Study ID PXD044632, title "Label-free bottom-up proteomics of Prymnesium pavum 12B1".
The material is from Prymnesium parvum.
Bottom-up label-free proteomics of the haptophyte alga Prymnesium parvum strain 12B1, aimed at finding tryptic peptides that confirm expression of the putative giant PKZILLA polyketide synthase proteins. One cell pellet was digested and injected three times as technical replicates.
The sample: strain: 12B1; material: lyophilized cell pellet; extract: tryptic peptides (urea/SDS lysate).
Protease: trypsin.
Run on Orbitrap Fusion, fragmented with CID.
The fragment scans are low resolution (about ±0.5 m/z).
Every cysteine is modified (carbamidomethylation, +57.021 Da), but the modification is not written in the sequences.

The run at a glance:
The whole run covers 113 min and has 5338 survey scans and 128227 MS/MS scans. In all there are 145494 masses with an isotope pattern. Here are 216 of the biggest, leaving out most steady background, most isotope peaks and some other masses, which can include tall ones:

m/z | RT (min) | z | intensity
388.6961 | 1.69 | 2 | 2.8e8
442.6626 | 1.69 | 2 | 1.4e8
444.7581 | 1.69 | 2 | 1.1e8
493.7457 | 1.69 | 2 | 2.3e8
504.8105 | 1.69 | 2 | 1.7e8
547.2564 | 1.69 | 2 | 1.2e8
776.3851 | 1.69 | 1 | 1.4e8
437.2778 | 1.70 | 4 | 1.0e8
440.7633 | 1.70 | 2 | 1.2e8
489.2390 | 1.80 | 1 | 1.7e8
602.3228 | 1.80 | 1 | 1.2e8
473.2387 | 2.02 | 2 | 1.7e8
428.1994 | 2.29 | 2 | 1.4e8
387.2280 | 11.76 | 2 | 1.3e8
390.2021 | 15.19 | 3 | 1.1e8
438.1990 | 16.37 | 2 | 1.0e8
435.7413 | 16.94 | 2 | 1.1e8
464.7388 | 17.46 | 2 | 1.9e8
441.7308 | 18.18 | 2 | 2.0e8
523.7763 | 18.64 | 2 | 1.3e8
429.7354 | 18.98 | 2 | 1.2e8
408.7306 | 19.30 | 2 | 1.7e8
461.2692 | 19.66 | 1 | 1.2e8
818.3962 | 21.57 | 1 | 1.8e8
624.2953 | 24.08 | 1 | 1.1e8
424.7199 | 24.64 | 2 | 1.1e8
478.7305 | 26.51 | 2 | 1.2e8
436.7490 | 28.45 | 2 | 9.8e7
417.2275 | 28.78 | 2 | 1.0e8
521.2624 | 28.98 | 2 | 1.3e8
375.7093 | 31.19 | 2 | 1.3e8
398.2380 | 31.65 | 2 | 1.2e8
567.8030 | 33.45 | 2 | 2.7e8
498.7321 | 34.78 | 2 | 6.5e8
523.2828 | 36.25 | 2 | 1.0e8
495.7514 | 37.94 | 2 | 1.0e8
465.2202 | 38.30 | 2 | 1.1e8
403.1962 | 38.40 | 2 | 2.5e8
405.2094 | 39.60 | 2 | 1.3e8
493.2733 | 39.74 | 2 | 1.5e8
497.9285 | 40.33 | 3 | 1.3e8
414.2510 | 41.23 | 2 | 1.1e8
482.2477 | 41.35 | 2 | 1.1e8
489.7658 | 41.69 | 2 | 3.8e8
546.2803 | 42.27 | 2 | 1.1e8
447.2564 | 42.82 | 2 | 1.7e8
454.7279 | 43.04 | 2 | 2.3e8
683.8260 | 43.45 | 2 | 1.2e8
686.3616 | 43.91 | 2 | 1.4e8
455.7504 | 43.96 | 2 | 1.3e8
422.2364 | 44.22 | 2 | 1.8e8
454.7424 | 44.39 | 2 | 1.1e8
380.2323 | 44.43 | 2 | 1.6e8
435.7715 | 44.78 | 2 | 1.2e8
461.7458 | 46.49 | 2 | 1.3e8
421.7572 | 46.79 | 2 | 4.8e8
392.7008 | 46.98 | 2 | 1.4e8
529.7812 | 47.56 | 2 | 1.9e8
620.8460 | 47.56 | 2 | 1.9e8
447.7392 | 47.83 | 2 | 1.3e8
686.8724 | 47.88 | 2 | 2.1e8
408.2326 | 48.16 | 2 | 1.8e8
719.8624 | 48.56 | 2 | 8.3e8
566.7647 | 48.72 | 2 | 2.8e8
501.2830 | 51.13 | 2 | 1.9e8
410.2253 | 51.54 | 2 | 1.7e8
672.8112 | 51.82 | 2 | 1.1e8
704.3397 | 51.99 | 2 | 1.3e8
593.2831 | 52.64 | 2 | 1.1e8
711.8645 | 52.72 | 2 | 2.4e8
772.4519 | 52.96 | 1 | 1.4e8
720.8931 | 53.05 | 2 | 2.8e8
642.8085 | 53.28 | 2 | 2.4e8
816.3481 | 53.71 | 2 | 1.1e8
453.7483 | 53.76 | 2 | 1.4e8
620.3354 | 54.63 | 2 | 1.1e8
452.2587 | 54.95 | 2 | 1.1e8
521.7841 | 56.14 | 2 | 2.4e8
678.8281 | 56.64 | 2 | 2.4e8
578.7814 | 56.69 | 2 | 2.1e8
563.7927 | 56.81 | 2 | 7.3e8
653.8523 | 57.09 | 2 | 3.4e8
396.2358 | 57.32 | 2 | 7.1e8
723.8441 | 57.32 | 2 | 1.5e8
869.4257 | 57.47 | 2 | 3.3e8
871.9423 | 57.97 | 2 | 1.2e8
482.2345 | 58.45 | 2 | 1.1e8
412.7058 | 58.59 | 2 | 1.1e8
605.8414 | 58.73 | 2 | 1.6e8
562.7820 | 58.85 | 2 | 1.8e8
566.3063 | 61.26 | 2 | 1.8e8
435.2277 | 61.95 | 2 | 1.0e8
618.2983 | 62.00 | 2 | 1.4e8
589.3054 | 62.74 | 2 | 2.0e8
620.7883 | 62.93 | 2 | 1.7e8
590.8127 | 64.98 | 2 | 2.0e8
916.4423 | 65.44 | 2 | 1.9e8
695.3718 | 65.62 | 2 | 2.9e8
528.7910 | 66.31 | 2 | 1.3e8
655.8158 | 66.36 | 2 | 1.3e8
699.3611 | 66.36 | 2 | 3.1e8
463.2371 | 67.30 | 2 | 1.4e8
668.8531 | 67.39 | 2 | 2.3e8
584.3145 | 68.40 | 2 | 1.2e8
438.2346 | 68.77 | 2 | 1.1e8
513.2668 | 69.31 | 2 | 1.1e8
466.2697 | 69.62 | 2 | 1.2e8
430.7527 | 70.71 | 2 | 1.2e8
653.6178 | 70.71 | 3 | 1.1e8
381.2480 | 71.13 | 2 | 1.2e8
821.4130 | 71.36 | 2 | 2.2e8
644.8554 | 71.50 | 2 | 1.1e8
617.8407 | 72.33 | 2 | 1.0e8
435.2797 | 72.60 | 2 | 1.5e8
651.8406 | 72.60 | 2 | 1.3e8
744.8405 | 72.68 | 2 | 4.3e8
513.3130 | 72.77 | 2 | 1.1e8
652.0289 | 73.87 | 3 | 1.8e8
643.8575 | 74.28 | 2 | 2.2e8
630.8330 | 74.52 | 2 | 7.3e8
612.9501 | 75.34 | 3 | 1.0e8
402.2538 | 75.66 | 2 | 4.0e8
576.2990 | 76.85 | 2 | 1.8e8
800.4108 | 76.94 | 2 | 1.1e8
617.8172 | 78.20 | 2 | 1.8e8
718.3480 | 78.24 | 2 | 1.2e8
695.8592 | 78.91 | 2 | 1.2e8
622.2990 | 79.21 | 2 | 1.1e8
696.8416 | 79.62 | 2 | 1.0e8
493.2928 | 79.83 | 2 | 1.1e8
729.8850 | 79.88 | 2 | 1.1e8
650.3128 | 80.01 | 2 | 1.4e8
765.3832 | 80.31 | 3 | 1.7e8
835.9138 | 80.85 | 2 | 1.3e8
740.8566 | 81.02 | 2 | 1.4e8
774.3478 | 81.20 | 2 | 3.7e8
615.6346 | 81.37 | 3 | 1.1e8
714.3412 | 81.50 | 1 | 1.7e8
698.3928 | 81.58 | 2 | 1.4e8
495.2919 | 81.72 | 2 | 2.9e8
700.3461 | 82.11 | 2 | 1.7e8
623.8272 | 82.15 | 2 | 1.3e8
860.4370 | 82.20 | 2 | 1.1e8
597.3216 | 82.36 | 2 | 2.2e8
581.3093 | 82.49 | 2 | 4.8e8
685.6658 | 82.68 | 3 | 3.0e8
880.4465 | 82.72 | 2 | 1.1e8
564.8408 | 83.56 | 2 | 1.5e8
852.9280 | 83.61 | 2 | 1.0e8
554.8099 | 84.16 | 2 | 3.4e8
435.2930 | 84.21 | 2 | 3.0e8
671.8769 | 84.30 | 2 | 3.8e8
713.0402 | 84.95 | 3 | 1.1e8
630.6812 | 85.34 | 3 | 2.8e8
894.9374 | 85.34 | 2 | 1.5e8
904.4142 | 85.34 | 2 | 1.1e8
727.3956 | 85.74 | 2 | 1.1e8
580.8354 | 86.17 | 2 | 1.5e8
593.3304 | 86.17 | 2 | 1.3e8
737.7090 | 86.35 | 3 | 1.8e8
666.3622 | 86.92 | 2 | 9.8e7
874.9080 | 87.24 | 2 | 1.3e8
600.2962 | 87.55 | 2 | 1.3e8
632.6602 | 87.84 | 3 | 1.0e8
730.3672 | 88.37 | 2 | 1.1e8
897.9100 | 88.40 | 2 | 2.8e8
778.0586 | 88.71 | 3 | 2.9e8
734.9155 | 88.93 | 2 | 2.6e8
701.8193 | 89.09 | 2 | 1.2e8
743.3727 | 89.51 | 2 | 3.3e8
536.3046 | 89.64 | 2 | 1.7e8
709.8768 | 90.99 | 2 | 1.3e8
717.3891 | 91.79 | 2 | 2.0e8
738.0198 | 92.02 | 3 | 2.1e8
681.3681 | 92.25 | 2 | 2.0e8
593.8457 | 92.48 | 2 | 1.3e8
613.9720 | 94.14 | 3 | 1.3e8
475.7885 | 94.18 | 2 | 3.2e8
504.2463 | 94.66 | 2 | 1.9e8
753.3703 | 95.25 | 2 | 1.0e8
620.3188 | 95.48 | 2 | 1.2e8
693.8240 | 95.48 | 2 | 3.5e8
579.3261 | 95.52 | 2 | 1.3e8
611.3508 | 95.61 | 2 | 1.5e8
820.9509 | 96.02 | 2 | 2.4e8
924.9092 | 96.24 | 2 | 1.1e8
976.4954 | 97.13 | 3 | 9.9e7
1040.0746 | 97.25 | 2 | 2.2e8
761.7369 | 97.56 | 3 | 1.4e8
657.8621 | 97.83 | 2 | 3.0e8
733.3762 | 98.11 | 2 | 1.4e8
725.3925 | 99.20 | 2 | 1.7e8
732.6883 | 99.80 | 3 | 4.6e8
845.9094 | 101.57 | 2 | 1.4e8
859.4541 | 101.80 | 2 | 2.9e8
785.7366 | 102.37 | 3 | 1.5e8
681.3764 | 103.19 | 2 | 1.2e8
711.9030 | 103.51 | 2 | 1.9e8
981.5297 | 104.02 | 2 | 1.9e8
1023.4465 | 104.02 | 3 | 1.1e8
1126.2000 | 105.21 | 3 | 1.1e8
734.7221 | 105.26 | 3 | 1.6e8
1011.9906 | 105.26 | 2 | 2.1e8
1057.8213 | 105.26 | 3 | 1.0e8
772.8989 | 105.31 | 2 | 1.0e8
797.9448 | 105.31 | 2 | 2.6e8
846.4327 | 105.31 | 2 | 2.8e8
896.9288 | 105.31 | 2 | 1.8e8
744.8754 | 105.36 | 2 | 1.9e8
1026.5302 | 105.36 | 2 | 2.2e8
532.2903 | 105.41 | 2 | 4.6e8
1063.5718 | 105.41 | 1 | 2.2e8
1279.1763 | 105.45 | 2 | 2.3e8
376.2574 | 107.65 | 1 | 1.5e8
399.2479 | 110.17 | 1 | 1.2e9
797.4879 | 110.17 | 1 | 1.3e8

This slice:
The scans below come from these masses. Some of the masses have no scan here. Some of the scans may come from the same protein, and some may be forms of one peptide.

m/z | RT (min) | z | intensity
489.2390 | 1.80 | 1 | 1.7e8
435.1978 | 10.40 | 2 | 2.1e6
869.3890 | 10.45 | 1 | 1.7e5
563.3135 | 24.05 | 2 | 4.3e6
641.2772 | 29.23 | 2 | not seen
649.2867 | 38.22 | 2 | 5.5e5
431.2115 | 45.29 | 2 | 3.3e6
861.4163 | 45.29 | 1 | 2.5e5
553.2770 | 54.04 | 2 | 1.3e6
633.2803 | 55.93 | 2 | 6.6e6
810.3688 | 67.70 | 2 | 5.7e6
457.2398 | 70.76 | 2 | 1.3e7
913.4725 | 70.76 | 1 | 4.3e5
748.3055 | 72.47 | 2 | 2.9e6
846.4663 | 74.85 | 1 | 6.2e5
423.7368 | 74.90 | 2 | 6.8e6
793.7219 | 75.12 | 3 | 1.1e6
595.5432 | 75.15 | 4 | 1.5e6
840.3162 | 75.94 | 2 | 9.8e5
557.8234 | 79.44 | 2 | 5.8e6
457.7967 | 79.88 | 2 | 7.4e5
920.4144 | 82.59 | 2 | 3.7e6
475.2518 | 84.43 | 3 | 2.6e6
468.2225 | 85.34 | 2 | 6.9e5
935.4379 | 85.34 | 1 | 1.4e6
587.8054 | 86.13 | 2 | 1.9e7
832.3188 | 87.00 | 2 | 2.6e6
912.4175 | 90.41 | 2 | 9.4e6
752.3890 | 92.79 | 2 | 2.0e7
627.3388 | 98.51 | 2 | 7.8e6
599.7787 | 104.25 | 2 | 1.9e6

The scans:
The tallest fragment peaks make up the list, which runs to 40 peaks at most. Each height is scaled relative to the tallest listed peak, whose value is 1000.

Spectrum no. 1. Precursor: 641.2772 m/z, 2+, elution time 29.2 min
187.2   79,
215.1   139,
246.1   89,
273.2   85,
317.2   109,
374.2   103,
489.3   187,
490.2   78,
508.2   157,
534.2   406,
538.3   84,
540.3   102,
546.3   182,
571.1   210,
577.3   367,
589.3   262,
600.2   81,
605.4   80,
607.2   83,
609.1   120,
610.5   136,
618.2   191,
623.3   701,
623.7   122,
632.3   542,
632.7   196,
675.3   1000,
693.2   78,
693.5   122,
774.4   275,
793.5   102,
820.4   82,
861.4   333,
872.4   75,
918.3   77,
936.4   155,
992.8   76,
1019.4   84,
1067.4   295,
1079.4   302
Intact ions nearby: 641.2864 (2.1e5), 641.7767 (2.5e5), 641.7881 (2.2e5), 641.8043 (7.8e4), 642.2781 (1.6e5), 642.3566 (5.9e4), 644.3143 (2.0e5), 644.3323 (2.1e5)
Proposed sequence: TIMNEM(ox)NDAAR
P(correct): 99%
From: Uncharacterized protein (AB1Y20_003966, A0AB34J8I8)
What each peak is: 187.2: a2, 215.1: b2, 246.1: y2, 317.2: y3, 534.2: y9(2+), 546.3: y5, 589.3: b5, 632.3: precursor-18(2+), 693.2: y6, 918.3: y8-18, 936.4: y8, 1019.4: b9-17, 1067.4: y9

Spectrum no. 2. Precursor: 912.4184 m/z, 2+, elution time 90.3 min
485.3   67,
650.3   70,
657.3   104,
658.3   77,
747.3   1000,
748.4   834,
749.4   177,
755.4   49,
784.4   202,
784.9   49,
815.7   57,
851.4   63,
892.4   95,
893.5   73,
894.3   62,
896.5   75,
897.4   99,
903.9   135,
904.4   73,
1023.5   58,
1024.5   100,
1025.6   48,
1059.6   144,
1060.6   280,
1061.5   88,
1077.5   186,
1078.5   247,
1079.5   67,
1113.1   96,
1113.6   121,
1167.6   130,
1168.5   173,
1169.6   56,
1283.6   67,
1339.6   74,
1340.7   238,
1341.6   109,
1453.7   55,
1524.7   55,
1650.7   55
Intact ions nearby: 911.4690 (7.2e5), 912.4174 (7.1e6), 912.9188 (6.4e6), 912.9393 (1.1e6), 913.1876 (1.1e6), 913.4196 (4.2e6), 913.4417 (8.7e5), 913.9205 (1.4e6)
Proposed sequence: WAGGLGDGSLYPSGMAER
P(correct): 90%
From: Glutathione transferase (AB1Y20_001821, A0AB34K9P9)
What each peak is: 485.3: b5, 650.3: y6, 657.3: b7, 747.3: y7, 755.4: y15(2+), 892.4: y8-18, 896.5: b10-18, 897.4: b10-17, 1023.5: y9, 1059.6: b11-18, 1077.5: b11, 1167.6: y11, 1339.6: y13

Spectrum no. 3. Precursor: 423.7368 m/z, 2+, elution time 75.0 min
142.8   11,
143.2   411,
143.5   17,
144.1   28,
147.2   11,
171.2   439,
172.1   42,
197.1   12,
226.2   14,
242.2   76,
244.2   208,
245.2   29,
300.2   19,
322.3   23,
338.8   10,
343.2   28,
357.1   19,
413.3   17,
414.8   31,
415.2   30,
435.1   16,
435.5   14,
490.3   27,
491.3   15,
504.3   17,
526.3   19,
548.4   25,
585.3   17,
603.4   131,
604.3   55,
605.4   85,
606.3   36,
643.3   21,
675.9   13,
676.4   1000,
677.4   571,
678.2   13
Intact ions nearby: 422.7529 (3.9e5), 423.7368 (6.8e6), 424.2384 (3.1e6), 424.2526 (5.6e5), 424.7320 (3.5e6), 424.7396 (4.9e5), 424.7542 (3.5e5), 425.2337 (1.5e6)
Proposed sequence: GIADFVPK
P(correct): 99%
From: Glutathione transferase (AB1Y20_001821, A0AB34K9P9)
What each peak is: 143.2: a2, 147.2: y1, 171.2: b2, 242.2: b3, 244.2: y2, 343.2: y3, 414.8: precursor-18(2+), 490.3: y4, 504.3: b5, 603.4: b6, 604.3: b6 13C, 605.4: y5, 606.3: y5 13C, 676.4: y6, 677.4: y6 13C

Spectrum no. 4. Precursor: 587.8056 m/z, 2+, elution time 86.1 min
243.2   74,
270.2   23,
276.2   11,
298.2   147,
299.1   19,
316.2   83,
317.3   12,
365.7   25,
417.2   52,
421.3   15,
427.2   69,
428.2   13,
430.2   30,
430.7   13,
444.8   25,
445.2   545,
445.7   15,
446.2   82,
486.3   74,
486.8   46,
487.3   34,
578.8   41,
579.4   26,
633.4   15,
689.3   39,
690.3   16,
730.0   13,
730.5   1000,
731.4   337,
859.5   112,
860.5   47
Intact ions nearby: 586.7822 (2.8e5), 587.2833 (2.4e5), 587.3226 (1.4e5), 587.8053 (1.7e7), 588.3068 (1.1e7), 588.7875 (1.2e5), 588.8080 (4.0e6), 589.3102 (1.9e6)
Proposed sequence: DSLEPFPLTR
P(correct): 99%
From: Glutathione transferase (AB1Y20_001821, A0AB34K9P9)
What each peak is: 276.2: y2, 298.2: b3-18, 316.2: b3, 365.7: y6(2+), 417.2: a4, 427.2: b4-18, 428.2: b4-18 13C, 430.2: y7(2+), 445.2: b4, 486.3: y4, 486.8: y8(2+), 578.8: precursor-18(2+), 689.3: b6, 690.3: b6 13C, 730.5: y6, 731.4: y6 13C, 859.5: y7, 860.5: y7 13C

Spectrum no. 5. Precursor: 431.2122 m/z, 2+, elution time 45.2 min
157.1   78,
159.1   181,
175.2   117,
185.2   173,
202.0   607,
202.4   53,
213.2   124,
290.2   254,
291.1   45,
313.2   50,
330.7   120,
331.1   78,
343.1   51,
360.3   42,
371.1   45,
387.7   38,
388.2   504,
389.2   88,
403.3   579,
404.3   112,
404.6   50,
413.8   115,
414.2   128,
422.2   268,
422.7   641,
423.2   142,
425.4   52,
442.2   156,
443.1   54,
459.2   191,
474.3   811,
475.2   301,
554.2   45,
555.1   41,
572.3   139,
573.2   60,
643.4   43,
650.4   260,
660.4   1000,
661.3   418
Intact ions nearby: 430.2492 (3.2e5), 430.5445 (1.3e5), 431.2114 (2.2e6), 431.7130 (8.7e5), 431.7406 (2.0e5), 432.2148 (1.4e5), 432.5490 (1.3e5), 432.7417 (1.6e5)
Proposed sequence: SNWAIDR
P(correct): 98%
From: Uncharacterized protein (AB1Y20_003966, A0AB34J8I8)
What each peak is: 157.1: y1-18, 159.1: imm(W), 175.2: y1, 185.2: b2-17, 202.0: b2, 290.2: y2, 330.7: y5(2+), 360.3: a3, 371.1: b3-17, 387.7: y6(2+), 388.2: b3, 389.2: b3 13C, 403.3: y3, 404.3: y3 13C, 422.2: precursor-18(2+), 442.2: b4-17, 443.1: b4-17 13C, 459.2: b4, 474.3: y4, 475.2: y4 13C, 554.2: b5-18, 572.3: b5, 573.2: b5 13C, 643.4: y5-17, 660.4: y5, 661.3: y5 13C

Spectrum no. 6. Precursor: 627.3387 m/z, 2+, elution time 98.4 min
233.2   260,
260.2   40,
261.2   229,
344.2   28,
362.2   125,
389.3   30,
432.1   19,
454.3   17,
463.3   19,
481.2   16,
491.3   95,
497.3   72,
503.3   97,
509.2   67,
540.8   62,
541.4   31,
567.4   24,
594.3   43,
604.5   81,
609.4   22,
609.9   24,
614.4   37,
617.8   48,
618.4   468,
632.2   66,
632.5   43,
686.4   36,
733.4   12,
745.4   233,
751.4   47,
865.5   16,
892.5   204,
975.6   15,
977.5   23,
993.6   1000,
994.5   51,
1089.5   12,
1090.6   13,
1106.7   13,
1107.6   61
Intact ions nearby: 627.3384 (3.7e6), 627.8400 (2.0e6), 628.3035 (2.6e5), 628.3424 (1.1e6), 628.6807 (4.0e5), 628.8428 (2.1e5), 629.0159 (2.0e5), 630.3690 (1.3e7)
Proposed sequence: FITFIENELK
P(correct): 99%
From: Glutathione transferase (AB1Y20_001821, A0AB34K9P9)
What each peak is: 233.2: a2, 260.2: y2, 261.2: b2, 344.2: b3-18, 362.2: b3, 389.3: y3, 491.3: b4-18, 497.3: y8(2+), 503.3: y4, 509.2: b4, 594.3: a5, 604.5: b5-18, 614.4: y5-18, 618.4: precursor-18(2+), 733.4: b6-18, 745.4: y6, 751.4: b6, 865.5: b7, 892.5: y7, 977.5: b8-17, 993.6: y8, 994.5: b8, 1090.6: b9-17, 1107.6: b9

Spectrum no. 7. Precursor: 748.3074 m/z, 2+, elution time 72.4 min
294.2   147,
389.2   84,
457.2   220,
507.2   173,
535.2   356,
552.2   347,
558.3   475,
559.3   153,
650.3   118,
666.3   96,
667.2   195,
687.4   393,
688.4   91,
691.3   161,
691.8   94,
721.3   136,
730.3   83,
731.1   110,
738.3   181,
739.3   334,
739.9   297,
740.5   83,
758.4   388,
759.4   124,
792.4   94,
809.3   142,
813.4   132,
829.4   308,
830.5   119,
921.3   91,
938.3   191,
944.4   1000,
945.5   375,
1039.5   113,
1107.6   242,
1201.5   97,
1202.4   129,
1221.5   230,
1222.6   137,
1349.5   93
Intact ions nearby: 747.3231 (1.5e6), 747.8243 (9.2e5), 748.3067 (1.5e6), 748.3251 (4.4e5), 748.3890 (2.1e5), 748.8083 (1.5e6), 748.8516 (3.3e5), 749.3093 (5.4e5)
Proposed sequence: GGCNYDAAETYFK
P(correct): 99%
From: Uncharacterized protein (AB1Y20_003966, A0AB34J8I8)
What each peak is: 294.2: y2, 389.2: b4, 457.2: y3, 535.2: b5-17, 552.2: b5, 558.3: y4, 559.3: y4 13C, 650.3: b6-17, 667.2: b6, 687.4: y5, 688.4: y5 13C, 691.3: y11(2+), 721.3: b7-17, 738.3: b7, 739.3: precursor-18(2+), 758.4: y6, 759.4: y6 13C, 809.3: b8, 829.4: y7, 830.5: y7 13C, 921.3: b9-17, 938.3: b9, 944.4: y8, 945.5: y8 13C, 1039.5: b10, 1107.6: y9, 1202.4: b11, 1221.5: y10, 1222.6: y10 13C, 1349.5: b12

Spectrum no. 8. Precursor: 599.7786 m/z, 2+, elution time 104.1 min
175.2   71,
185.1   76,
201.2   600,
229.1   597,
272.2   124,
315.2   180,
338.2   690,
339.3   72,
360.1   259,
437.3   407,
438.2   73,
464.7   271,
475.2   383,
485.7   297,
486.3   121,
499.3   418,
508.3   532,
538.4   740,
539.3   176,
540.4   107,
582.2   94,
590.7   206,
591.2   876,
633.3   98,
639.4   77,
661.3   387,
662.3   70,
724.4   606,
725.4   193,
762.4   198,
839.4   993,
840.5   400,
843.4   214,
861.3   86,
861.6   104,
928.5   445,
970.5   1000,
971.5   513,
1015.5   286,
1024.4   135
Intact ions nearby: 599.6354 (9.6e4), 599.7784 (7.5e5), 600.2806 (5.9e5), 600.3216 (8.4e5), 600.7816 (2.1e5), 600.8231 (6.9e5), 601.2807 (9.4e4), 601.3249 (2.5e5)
Proposed sequence: DLMDWTVYR
P(correct): 99%
From: NADH dehydrogenase [ubiquinone] 1 beta subcomplex subunit 9 (AB1Y20_005085, A0AB34J5I7)
What each peak is: 175.2: y1, 201.2: a2, 229.1: b2, 338.2: y2, 360.1: b3, 437.3: y3, 438.2: y3 13C, 475.2: b4, 485.7: y7(2+), 538.4: y4, 539.3: y4 13C, 591.2: precursor-18(2+), 633.3: a5, 661.3: b5, 662.3: b5 13C, 724.4: y5, 725.4: y5 13C, 762.4: b6, 839.4: y6, 840.5: y6 13C, 843.4: b7-18, 970.5: y7, 971.5: y7 13C, 1024.4: b8

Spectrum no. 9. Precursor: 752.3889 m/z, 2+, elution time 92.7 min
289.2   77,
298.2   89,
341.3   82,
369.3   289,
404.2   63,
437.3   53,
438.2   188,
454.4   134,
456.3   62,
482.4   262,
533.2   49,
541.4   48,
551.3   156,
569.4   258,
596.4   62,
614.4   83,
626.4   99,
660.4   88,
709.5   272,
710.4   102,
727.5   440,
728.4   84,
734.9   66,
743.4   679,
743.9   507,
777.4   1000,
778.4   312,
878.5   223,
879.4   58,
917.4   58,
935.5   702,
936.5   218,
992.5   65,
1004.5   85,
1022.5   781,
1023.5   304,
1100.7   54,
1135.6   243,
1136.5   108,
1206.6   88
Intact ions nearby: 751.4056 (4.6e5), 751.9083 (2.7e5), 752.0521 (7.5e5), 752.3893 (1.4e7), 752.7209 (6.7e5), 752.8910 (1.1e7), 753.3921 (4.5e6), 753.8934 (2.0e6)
Proposed sequence: LALALSGTPFEDNR
P(correct): 99%
From: Glutathione transferase (AB1Y20_001821, A0AB34K9P9)
What each peak is: 289.2: y2, 298.2: b3, 341.3: a4, 369.3: b4, 404.2: y3, 454.4: a5, 482.4: b5, 533.2: y4, 541.4: a6, 551.3: b6-18, 569.4: b6, 626.4: b7, 660.4: y12(2+), 709.5: b8-18, 710.4: b8-18 13C, 727.5: b8, 728.4: b8 13C, 743.4: precursor-18(2+), 777.4: y6, 778.4: y6 13C, 878.5: y7, 879.4: y7 13C, 917.4: y8-18, 935.5: y8, 936.5: y8 13C, 1004.5: y9-18, 1022.5: y9, 1023.5: y9 13C, 1100.7: b11, 1135.6: y10, 1136.5: y10 13C, 1206.6: y11

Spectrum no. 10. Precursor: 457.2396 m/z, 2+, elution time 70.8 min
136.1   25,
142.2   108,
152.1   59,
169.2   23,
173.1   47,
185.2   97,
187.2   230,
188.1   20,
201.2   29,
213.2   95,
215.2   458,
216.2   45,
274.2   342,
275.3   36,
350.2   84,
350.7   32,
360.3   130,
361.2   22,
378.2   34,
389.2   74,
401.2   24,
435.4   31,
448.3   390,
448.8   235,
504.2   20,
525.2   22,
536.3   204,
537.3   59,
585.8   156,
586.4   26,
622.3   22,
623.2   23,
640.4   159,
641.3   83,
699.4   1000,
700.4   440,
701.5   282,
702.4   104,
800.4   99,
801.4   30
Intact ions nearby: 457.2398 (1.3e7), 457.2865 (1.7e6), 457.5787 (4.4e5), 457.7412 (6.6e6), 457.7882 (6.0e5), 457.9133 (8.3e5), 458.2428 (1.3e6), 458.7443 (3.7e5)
Proposed sequence: LTYFDVR
P(correct): 99%
From: Glutathione transferase (AB1Y20_001821, A0AB34K9P9)
What each peak is: 136.1: imm(Y), 187.2: a2, 215.2: b2, 274.2: y2, 350.2: a3, 360.3: b3-18, 378.2: b3, 389.2: y3, 448.3: precursor-18(2+), 525.2: b4, 536.3: y4, 537.3: y4 13C, 622.3: b5-18, 640.4: b5, 641.3: b5 13C, 699.4: y5, 700.4: y5 13C, 800.4: y6, 801.4: y6 13C

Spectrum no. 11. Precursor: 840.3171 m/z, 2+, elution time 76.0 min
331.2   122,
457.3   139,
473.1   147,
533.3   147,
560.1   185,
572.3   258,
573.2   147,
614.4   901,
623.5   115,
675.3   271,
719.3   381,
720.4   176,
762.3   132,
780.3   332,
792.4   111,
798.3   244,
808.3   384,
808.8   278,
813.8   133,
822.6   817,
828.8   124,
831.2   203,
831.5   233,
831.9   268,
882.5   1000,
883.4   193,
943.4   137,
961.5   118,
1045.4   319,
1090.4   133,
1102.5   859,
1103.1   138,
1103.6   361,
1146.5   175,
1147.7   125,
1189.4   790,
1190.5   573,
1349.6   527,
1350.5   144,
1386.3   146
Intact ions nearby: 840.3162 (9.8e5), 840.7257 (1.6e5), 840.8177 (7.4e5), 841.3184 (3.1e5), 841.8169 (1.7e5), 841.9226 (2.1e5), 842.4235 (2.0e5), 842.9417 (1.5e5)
Proposed sequence: GSGECSGYYM(ox)DYFK
P(correct): 99%
From: Ubiquinol-cytochrome C reductase hinge domain-containing protein (AB1Y20_020335, A0AB34JTB6)
What each peak is: 331.2: b4, 457.3: y3, 473.1: b5-18, 560.1: b6-18, 572.3: y4, 675.3: y10(2+), 719.3: y5, 720.4: y5 13C, 780.3: b8-18, 798.3: b8, 831.5: precursor-18(2+), 882.5: y6, 883.4: y6 13C, 943.4: b9-18, 961.5: b9, 1045.4: y7, 1090.4: b10-18, 1102.5: y8, 1189.4: y9, 1190.5: y9 13C, 1349.6: y10, 1350.5: y10 13C, 1386.3: b12

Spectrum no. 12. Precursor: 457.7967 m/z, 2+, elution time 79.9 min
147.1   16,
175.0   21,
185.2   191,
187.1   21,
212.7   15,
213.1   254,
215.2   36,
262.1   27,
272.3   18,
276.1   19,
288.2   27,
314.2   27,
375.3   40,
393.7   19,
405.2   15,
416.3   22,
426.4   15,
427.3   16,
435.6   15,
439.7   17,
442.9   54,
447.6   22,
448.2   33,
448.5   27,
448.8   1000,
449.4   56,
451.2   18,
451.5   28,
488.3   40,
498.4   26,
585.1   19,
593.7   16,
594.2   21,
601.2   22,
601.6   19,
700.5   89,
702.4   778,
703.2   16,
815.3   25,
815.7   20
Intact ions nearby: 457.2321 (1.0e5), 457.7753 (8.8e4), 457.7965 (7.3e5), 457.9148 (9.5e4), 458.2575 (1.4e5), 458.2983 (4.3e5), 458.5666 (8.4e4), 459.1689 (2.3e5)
Proposed sequence: VLTLILDK
P(correct): 99%
From: DNA topoisomerase 2 (AB1Y20_022110, A0AB34JG65)
What each peak is: 147.1: y1, 185.2: a2, 213.1: b2, 262.1: y2, 314.2: b3, 375.3: y3, 427.3: b4, 448.8: precursor-18(2+), 488.3: y4, 702.4: y6

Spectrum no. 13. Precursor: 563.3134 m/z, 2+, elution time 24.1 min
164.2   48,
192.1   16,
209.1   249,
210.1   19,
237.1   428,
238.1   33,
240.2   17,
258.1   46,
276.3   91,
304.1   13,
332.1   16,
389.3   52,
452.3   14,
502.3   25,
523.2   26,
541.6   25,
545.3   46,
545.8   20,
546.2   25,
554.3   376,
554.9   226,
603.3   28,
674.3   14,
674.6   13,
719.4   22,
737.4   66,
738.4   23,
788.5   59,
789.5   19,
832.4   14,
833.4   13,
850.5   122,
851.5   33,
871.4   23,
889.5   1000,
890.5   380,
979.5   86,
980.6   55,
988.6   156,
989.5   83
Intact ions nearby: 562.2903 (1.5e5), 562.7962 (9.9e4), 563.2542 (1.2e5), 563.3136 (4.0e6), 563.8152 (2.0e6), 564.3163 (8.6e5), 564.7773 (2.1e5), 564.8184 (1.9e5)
Proposed sequence: HVTNATLIEK
P(correct): 99%
From: NADH dehydrogenase [ubiquinone] 1 beta subcomplex subunit 9 (AB1Y20_005085, A0AB34J5I7)
What each peak is: 209.1: a2, 237.1: b2, 258.1: y2-18, 276.3: y2, 389.3: y3, 502.3: y4, 523.2: b5, 554.3: precursor-18(2+), 603.3: y5, 719.4: b7-18, 737.4: b7, 738.4: b7 13C, 788.5: y7, 789.5: y7 13C, 832.4: b8-18, 850.5: b8, 851.5: b8 13C, 871.4: y8-18, 889.5: y8, 890.5: y8 13C, 979.5: b9, 980.6: b9 13C, 988.6: y9, 989.5: y9 13C

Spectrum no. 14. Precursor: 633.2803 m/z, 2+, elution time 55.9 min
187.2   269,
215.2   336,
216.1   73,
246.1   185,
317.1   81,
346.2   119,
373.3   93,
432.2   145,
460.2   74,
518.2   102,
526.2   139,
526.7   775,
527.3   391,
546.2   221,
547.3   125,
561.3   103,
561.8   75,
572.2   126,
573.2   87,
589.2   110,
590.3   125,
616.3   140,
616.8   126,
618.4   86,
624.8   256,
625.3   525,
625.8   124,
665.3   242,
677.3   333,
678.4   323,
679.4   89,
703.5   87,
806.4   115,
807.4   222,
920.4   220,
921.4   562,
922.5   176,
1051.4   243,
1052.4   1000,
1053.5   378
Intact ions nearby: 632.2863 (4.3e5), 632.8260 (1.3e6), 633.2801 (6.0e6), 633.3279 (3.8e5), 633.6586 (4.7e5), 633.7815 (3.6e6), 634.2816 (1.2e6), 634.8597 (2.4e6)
Against scan 1, the neutral mass is about 15.99 Da lighter. Shared peaks include that scan's b2, b5, y2, y3 and y5. Shifted by that mass: that scan's y6 to 677.3, y8 to 920.4, y9 to 1051.4.
Proposed sequence: TIMNEMNDAAR
P(correct): 99%
From: Uncharacterized protein (AB1Y20_003966, A0AB34J8I8)
What each peak is: 187.2: a2, 215.2: b2, 246.1: y2, 317.1: y3, 346.2: b3, 432.2: y4, 460.2: b4, 526.7: y9(2+), 546.2: y5, 572.2: b5-17, 589.2: b5, 677.3: y6, 806.4: y7, 920.4: y8, 1051.4: y9

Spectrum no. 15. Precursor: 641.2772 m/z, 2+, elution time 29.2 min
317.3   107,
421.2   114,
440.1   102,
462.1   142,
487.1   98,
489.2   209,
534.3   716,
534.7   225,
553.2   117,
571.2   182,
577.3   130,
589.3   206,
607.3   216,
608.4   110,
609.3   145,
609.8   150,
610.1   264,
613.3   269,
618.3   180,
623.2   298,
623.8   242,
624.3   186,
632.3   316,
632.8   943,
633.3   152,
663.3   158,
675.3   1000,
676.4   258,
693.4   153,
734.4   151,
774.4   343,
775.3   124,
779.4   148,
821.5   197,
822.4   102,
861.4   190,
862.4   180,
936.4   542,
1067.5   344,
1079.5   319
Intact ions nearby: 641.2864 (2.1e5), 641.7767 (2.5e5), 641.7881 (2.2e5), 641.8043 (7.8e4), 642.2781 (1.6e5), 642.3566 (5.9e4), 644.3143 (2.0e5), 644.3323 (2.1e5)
The same precursor as scan 1 and at about the same time. Shared peaks include scan 1's b5, y3, y6, y8, y9 and y9(2+).
Proposed sequence: TIMNEM(ox)NDAAR
P(correct): 99%
From: Uncharacterized protein (AB1Y20_003966, A0AB34J8I8)
What each peak is: 317.3: y3, 534.3: y9(2+), 571.2: b5-18, 589.3: b5, 632.3: precursor-18(2+), 693.4: y6, 936.4: y8, 1067.5: y9

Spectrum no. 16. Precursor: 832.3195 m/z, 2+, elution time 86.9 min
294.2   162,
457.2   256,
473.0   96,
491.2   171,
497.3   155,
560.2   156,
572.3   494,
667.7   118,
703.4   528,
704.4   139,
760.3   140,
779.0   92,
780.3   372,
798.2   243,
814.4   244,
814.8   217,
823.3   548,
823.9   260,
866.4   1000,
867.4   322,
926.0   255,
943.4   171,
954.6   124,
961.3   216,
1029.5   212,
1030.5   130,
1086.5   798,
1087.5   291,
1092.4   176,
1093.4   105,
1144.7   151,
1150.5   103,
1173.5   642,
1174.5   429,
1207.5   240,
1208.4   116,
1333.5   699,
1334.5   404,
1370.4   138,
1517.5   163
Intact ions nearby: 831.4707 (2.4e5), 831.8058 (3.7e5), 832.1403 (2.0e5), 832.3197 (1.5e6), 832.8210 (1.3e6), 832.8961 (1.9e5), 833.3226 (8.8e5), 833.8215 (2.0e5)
Compared with scan 11, this peptide measures about 16.00 Da lighter. The peaks in common include scan 11's b8, b9, y3 and y4. Shifted by that mass: scan 11's b12 to 1370.4, y5 to 703.4, y6 to 866.4, y7 to 1029.5, y8 to 1086.5.
Proposed sequence: GSGECSGYYMDYFK
P(correct): 99%
From: Ubiquinol-cytochrome C reductase hinge domain-containing protein (AB1Y20_020335, A0AB34JTB6)
What each peak is: 294.2: y2, 457.2: y3, 473.0: b5-18, 491.2: b5, 560.2: b6-18, 572.3: y4, 703.4: y5, 704.4: y5 13C, 760.3: y12(2+), 780.3: b8-18, 798.2: b8, 823.3: precursor-18(2+), 866.4: y6, 867.4: y6 13C, 943.4: b9-18, 961.3: b9, 1029.5: y7, 1030.5: y7 13C, 1086.5: y8, 1087.5: y8 13C, 1092.4: b10, 1093.4: b10 13C, 1173.5: y9, 1174.5: y9 13C, 1207.5: b11, 1208.4: b11 13C, 1333.5: y10, 1334.5: y10 13C, 1370.4: b12, 1517.5: b13

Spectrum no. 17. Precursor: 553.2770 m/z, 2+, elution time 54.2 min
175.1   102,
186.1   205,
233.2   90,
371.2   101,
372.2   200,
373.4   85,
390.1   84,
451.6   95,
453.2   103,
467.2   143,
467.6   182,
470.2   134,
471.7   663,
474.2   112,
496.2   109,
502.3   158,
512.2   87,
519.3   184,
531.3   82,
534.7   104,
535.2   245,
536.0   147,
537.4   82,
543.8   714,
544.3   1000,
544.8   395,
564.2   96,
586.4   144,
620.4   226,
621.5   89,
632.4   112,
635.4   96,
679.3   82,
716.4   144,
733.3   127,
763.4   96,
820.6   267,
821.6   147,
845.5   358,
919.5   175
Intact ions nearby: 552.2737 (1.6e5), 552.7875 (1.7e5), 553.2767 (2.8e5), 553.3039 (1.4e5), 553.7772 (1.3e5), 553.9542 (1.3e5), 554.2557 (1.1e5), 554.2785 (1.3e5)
Proposed sequence: YPEDVEVVR
P(correct): 99%
From: AB hydrolase-1 domain-containing protein (AB1Y20_018574, A0AB34JPJ9)
What each peak is: 175.1: y1, 233.2: a2, 372.2: b3-18, 390.1: b3, 471.7: y8(2+), 502.3: y4, 544.3: precursor-18(2+), 586.4: b5-18, 716.4: y6, 733.3: b6, 845.5: y7

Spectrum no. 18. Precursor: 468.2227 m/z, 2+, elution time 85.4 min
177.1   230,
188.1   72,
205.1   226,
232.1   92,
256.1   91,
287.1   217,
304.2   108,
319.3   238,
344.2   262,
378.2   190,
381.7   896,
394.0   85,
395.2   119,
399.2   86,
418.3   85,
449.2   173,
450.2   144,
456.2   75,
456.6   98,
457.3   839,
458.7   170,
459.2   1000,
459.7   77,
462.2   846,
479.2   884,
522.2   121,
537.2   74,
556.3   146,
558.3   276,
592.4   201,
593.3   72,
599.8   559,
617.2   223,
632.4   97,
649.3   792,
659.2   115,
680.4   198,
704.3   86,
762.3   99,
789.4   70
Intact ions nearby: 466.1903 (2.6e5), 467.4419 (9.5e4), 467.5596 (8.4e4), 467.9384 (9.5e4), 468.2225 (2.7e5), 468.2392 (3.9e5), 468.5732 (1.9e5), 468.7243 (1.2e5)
Proposed sequence: (ac)-MLGLCSGR
P(correct): 99%
From: Uncharacterized protein (AB1Y20_003966, A0AB34J8I8)
What each peak is: 232.1: y2, 287.1: b2, 319.3: y3, 344.2: b3, 381.7: y7(2+), 457.3: b4, 459.2: precursor-18(2+), 462.2: y4-17, 479.2: y4, 592.4: y5, 593.3: y5 13C, 617.2: b5, 649.3: y6, 704.3: b6, 762.3: y7

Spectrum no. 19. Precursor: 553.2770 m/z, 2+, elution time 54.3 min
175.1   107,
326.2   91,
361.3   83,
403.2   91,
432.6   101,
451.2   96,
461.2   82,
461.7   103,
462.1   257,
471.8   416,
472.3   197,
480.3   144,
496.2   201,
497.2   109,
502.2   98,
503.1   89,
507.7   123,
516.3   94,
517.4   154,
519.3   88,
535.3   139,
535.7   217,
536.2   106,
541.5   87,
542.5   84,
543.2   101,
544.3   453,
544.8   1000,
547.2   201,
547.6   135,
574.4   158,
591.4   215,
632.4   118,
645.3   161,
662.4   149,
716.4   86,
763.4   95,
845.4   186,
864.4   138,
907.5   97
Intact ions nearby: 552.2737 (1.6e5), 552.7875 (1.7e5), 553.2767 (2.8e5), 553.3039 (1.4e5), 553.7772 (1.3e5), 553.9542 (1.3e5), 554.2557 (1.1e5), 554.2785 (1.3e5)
Same precursor as scan 17 and at about the same time. The peaks in common include scan 17's y1, y4, y6, y7 and y8(2+).
Proposed sequence: YPEDVEVVR
P(correct): 99%
From: AB hydrolase-1 domain-containing protein (AB1Y20_018574, A0AB34JPJ9)
What each peak is: 175.1: y1, 471.8: y8(2+), 502.2: y4, 544.3: precursor-18(2+), 716.4: y6, 845.4: y7

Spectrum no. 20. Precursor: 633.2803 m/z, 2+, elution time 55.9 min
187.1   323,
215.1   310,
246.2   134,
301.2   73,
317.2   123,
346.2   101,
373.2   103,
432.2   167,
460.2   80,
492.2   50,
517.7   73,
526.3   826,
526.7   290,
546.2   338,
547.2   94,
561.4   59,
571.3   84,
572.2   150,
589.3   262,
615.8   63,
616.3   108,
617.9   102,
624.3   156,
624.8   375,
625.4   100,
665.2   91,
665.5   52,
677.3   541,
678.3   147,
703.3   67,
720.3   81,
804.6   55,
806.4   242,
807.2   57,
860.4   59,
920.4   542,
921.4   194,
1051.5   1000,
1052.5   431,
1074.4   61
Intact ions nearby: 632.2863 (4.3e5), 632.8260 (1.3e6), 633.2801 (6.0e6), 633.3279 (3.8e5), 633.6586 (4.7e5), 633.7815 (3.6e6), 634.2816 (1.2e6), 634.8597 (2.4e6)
Same precursor as scan 14 and at about the same time. Shared peaks include that scan's y3, y4, y5, y6, y7, y8, y9 and y9(2+).
Proposed sequence: TIMNEMNDAAR
P(correct): 99%
From: Uncharacterized protein (AB1Y20_003966, A0AB34J8I8)
What each peak is: 187.1: a2, 215.1: b2, 246.2: y2, 317.2: y3, 346.2: b3, 432.2: y4, 460.2: b4, 526.3: y9(2+), 546.2: y5, 547.2: y5 13C, 561.4: a5, 571.3: b5-18, 572.2: b5-17, 589.3: b5, 624.3: precursor-18(2+), 677.3: y6, 678.3: y6 13C, 703.3: b6-17, 720.3: b6, 806.4: y7, 807.2: y7 13C, 920.4: y8, 921.4: y8 13C, 1051.5: y9, 1052.5: y9 13C, 1074.4: b10-17

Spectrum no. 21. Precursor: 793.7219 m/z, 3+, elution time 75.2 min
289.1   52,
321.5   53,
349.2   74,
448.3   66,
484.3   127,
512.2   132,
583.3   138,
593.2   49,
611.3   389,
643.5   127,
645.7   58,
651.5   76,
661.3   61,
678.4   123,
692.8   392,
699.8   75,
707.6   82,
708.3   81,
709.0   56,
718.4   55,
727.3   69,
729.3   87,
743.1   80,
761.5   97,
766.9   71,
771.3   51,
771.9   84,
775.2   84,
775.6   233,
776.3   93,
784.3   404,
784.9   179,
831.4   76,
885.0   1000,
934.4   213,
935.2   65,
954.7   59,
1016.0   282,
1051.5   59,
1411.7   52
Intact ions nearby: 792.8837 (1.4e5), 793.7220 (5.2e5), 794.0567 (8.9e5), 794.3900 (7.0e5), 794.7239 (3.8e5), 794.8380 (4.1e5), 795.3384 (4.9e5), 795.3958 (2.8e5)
Proposed sequence: YGGAYVPIDLCTDPKPDVDRK
P(correct): 90%
From: Ubiquinol-cytochrome C reductase hinge domain-containing protein (AB1Y20_020335, A0AB34JTB6)
What each peak is: 349.2: b4, 484.3: a5, 512.2: b5, 583.3: a6, 593.2: b6-18, 611.3: b6, 708.3: b7, 729.3: y6, 885.0: y15(2+), 934.4: y16(2+), 954.7: y8, 1016.0: y17(2+)

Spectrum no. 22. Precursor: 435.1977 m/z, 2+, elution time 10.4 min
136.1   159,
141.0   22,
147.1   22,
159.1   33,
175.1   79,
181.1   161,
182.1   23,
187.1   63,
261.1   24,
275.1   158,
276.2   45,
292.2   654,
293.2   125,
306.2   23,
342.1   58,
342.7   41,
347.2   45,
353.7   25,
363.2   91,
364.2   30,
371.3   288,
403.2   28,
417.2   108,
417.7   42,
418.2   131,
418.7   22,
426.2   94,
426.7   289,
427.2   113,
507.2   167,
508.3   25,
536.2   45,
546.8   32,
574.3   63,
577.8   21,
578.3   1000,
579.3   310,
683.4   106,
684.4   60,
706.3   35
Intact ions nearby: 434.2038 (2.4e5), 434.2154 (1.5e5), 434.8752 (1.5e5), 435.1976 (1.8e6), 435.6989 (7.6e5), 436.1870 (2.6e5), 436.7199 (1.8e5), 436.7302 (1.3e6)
Proposed sequence: YQACATR
P(correct): 99%
From: Ubiquinol-cytochrome C reductase hinge domain-containing protein (AB1Y20_020335, A0AB34JTB6)
What each peak is: 175.1: y1, 275.1: b2-17, 276.2: y2, 292.2: b2, 347.2: y3, 353.7: y6(2+), 363.2: b3, 364.2: b3 13C, 426.2: precursor-18(2+), 507.2: y4, 508.3: y4 13C, 578.3: y5, 579.3: y5 13C, 706.3: y6

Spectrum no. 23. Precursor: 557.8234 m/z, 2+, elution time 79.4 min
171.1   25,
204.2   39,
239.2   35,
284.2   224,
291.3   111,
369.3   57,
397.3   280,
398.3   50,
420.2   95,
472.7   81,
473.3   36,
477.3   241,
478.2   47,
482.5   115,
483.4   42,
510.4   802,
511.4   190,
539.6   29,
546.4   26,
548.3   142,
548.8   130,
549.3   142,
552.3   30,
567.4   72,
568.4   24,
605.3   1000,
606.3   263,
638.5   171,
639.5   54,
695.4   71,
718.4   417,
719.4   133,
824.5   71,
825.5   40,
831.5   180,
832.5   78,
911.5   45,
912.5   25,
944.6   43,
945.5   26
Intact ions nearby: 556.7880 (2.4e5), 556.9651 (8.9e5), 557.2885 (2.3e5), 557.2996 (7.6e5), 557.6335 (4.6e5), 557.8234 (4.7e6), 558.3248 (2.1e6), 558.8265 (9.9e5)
Proposed sequence: GLLLLGAGESGK
P(correct): 99%
From: Uncharacterized protein (AB1Y20_003966, A0AB34J8I8)
What each peak is: 171.1: b2, 204.2: y2, 284.2: b3, 291.3: y3, 369.3: a4, 397.3: b4, 398.3: b4 13C, 420.2: y4, 472.7: y10(2+), 477.3: y5, 478.2: y5 13C, 482.5: a5, 510.4: b5, 511.4: b5 13C, 548.3: y6, 548.8: precursor-18(2+), 567.4: b6, 568.4: b6 13C, 605.3: y7, 606.3: y7 13C, 638.5: b7, 639.5: b7 13C, 695.4: b8, 718.4: y8, 719.4: y8 13C, 824.5: b9, 825.5: b9 13C, 831.5: y9, 832.5: y9 13C, 911.5: b10, 912.5: b10 13C, 944.6: y10, 945.5: y10 13C

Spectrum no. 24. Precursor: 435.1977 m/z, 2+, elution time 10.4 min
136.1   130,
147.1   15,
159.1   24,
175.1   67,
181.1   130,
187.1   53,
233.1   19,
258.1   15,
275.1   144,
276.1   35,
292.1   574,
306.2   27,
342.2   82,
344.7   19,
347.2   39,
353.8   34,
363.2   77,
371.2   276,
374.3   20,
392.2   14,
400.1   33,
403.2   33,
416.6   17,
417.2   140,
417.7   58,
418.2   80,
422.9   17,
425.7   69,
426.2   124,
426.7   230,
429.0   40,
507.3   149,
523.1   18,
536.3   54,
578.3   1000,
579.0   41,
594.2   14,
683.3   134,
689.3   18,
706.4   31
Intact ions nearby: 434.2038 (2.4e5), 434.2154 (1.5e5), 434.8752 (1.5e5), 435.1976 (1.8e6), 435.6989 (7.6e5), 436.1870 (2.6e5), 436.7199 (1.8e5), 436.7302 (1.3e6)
Same precursor as scan 22 and at about the same time. The peaks in common include that scan's b3, y1, y2, y3, y4, y5, y6 and y6(2+).
Proposed sequence: YQACATR
P(correct): 99%
From: Ubiquinol-cytochrome C reductase hinge domain-containing protein (AB1Y20_020335, A0AB34JTB6)
What each peak is: 175.1: y1, 275.1: b2-17, 276.1: y2, 292.1: b2, 347.2: y3, 353.8: y6(2+), 363.2: b3, 426.2: precursor-18(2+), 507.3: y4, 578.3: y5, 594.2: b5, 706.4: y6

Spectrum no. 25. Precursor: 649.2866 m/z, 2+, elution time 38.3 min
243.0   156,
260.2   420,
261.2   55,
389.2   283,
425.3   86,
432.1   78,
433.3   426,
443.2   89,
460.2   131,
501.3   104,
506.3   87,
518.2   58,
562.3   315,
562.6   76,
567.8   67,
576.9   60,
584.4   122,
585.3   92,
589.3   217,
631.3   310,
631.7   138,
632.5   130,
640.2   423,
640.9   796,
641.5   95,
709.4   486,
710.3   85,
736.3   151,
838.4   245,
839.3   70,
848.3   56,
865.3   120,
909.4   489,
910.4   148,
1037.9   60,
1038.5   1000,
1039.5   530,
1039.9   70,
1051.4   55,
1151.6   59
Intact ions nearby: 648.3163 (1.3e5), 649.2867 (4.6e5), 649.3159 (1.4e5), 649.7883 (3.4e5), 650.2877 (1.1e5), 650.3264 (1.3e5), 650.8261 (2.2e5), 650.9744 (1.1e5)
Proposed sequence: MQEAEFEGQTK
P(correct): 99%
From: DNA topoisomerase 2 (AB1Y20_022110, A0AB34JG65)
What each peak is: 243.0: b2-17, 260.2: b2, 389.2: b3, 432.1: a4, 433.3: y4, 443.2: b4-17, 460.2: b4, 562.3: y5, 589.3: b5, 640.2: precursor-18(2+), 709.4: y6, 710.3: y6 13C, 736.3: b6, 838.4: y7, 839.3: y7 13C, 848.3: b7-17, 865.3: b7, 909.4: y8, 910.4: y8 13C, 1038.5: y9, 1039.5: y9 13C, 1151.6: b10

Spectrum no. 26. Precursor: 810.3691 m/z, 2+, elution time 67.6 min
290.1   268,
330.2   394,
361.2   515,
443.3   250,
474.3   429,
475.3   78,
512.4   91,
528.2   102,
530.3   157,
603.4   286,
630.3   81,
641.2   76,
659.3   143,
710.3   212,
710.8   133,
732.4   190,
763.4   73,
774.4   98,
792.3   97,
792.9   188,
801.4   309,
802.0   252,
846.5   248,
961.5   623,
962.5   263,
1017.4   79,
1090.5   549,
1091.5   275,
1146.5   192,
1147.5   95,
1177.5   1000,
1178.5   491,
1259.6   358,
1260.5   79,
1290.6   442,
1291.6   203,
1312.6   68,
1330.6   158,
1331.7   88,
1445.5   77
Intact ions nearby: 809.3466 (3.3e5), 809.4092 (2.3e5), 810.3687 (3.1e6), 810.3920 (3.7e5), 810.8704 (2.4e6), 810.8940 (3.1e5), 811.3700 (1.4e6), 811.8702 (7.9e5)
Proposed sequence: SLELSEDNEELADR
P(correct): 99%
From: Uncharacterized protein (AB1Y20_003966, A0AB34J8I8)
What each peak is: 290.1: y2, 330.2: b3, 361.2: y3, 443.3: b4, 474.3: y4, 475.3: y4 13C, 512.4: b5-18, 530.3: b5, 603.4: y5, 641.2: b6-18, 659.3: b6, 710.3: y12(2+), 732.4: y6, 774.4: b7, 801.4: precursor-18(2+), 846.5: y7, 961.5: y8, 962.5: y8 13C, 1017.4: b9, 1090.5: y9, 1091.5: y9 13C, 1146.5: b10, 1147.5: b10 13C, 1177.5: y10, 1178.5: y10 13C, 1259.6: b11, 1260.5: b11 13C, 1290.6: y11, 1291.6: y11 13C, 1312.6: b12-18, 1330.6: b12, 1331.7: b12 13C, 1445.5: b13

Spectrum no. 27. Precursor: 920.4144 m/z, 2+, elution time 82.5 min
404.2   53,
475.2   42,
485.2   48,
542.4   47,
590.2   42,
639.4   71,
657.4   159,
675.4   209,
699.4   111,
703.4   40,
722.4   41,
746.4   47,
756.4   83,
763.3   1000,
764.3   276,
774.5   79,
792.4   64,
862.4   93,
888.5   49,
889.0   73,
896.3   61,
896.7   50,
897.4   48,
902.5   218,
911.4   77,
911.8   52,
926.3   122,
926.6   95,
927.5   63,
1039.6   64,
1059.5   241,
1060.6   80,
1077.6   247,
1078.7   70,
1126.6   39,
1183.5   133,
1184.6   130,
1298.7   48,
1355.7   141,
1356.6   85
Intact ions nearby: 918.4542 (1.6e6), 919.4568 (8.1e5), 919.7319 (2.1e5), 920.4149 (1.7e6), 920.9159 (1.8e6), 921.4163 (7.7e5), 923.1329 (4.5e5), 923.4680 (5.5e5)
Compared with scan 2, this peptide measures about 15.99 Da heavier. Recurring here: that scan's b5, b7 and b11. Shifted by that mass: scan 2's y7 to 763.3, y9 to 1039.6, y11 to 1183.5, y13 to 1355.7.
Proposed sequence: WAGGLGDGSLYPSGM(ox)AER
P(correct): 90%
From: Glutathione transferase (AB1Y20_001821, A0AB34K9P9)
What each peak is: 485.2: b5, 542.4: b6, 639.4: b7-18, 657.4: b7, 746.4: y7-17, 763.3: y7, 764.3: y7 13C, 926.3: y8, 1039.6: y9, 1059.5: b11-18, 1060.6: b11-18 13C, 1077.6: b11, 1078.7: b11 13C, 1126.6: y10, 1183.5: y11, 1298.7: y12, 1355.7: y13, 1356.6: y13 13C

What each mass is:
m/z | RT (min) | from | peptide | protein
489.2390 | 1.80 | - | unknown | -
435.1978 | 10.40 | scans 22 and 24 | YQACATR | Ubiquinol-cytochrome C reductase hinge domain-containing protein (A0AB34JTB6)
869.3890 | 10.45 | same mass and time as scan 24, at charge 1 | YQACATR | Ubiquinol-cytochrome C reductase hinge domain-containing protein (A0AB34JTB6)
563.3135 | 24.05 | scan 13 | HVTNATLIEK | NADH dehydrogenase [ubiquinone] 1 beta subcomplex subunit 9 (A0AB34J5I7)
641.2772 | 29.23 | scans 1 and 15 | TIMNEM(ox)NDAAR | Uncharacterized protein (A0AB34J8I8)
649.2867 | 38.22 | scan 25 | MQEAEFEGQTK | DNA topoisomerase 2 (A0AB34JG65)
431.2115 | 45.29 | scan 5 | SNWAIDR | Uncharacterized protein (A0AB34J8I8)
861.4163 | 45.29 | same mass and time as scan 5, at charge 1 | SNWAIDR | Uncharacterized protein (A0AB34J8I8)
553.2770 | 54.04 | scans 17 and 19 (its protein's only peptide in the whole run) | YPEDVEVVR | AB hydrolase-1 domain-containing protein (A0AB34JPJ9) (rests on one peptide)
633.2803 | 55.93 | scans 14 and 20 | TIMNEMNDAAR | Uncharacterized protein (A0AB34J8I8)
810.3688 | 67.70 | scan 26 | SLELSEDNEELADR | Uncharacterized protein (A0AB34J8I8)
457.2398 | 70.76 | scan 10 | LTYFDVR | Glutathione transferase (A0AB34K9P9)
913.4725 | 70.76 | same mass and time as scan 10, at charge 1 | LTYFDVR | Glutathione transferase (A0AB34K9P9)
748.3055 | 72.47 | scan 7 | GGCNYDAAETYFK | Uncharacterized protein (A0AB34J8I8)
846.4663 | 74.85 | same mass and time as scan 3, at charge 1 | GIADFVPK | Glutathione transferase (A0AB34K9P9)
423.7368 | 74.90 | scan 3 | GIADFVPK | Glutathione transferase (A0AB34K9P9)
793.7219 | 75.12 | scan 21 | YGGAYVPIDLCTDPKPDVDRK | Ubiquinol-cytochrome C reductase hinge domain-containing protein (A0AB34JTB6)
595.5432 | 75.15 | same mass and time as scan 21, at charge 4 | YGGAYVPIDLCTDPKPDVDRK | Ubiquinol-cytochrome C reductase hinge domain-containing protein (A0AB34JTB6)
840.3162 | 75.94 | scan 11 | GSGECSGYYM(ox)DYFK | Ubiquinol-cytochrome C reductase hinge domain-containing protein (A0AB34JTB6)
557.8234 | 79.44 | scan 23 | GLLLLGAGESGK | Uncharacterized protein (A0AB34J8I8)
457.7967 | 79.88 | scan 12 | VLTLILDK | DNA topoisomerase 2 (A0AB34JG65)
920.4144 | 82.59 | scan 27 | WAGGLGDGSLYPSGM(ox)AER | Glutathione transferase (A0AB34K9P9)
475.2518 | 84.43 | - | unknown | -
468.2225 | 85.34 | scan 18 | (ac)-MLGLCSGR | Uncharacterized protein (A0AB34J8I8)
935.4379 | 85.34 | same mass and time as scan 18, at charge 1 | (ac)-MLGLCSGR | Uncharacterized protein (A0AB34J8I8)
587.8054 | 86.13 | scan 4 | DSLEPFPLTR | Glutathione transferase (A0AB34K9P9)
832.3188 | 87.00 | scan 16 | GSGECSGYYMDYFK | Ubiquinol-cytochrome C reductase hinge domain-containing protein (A0AB34JTB6)
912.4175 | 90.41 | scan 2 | WAGGLGDGSLYPSGMAER | Glutathione transferase (A0AB34K9P9)
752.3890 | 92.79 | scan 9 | LALALSGTPFEDNR | Glutathione transferase (A0AB34K9P9)
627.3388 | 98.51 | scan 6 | FITFIENELK | Glutathione transferase (A0AB34K9P9)
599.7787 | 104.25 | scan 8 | DLMDWTVYR | NADH dehydrogenase [ubiquinone] 1 beta subcomplex subunit 9 (A0AB34J5I7)

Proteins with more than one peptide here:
- Scans 1, 5, 7, 14, 15, 18, 20, 23 and 26: 6 peptides of Uncharacterized protein (AB1Y20_003966, A0AB34J8I8). These scans cover residues 1-8, 20-37, 40-51, 97-110 and 292-304 of its 352 residues.
- Scans 2, 3, 4, 6, 9, 10 and 27: 6 peptides of Glutathione transferase (AB1Y20_001821, A0AB34K9P9). These scans cover residues 35-41, 50-63, 100-117, 171-180 and 208-225 of its 248 residues.
- Scans 8 and 13: 2 peptides of NADH dehydrogenase [ubiquinone] 1 beta subcomplex subunit 9 (AB1Y20_005085, A0AB34J5I7). These scans cover residues 19-27 and 46-55 of its 106 residues.
- Scans 11, 16, 21, 22 and 24: 3 peptides of Ubiquinol-cytochrome C reductase hinge domain-containing protein (AB1Y20_020335, A0AB34JTB6). These scans cover residues 6-26, 38-44 and 49-62 of its 77 residues.
- Scans 12 and 25: 2 peptides of DNA topoisomerase 2 (AB1Y20_022110, A0AB34JG65). These scans cover residues 370-380 and 410-417 of its 678 residues.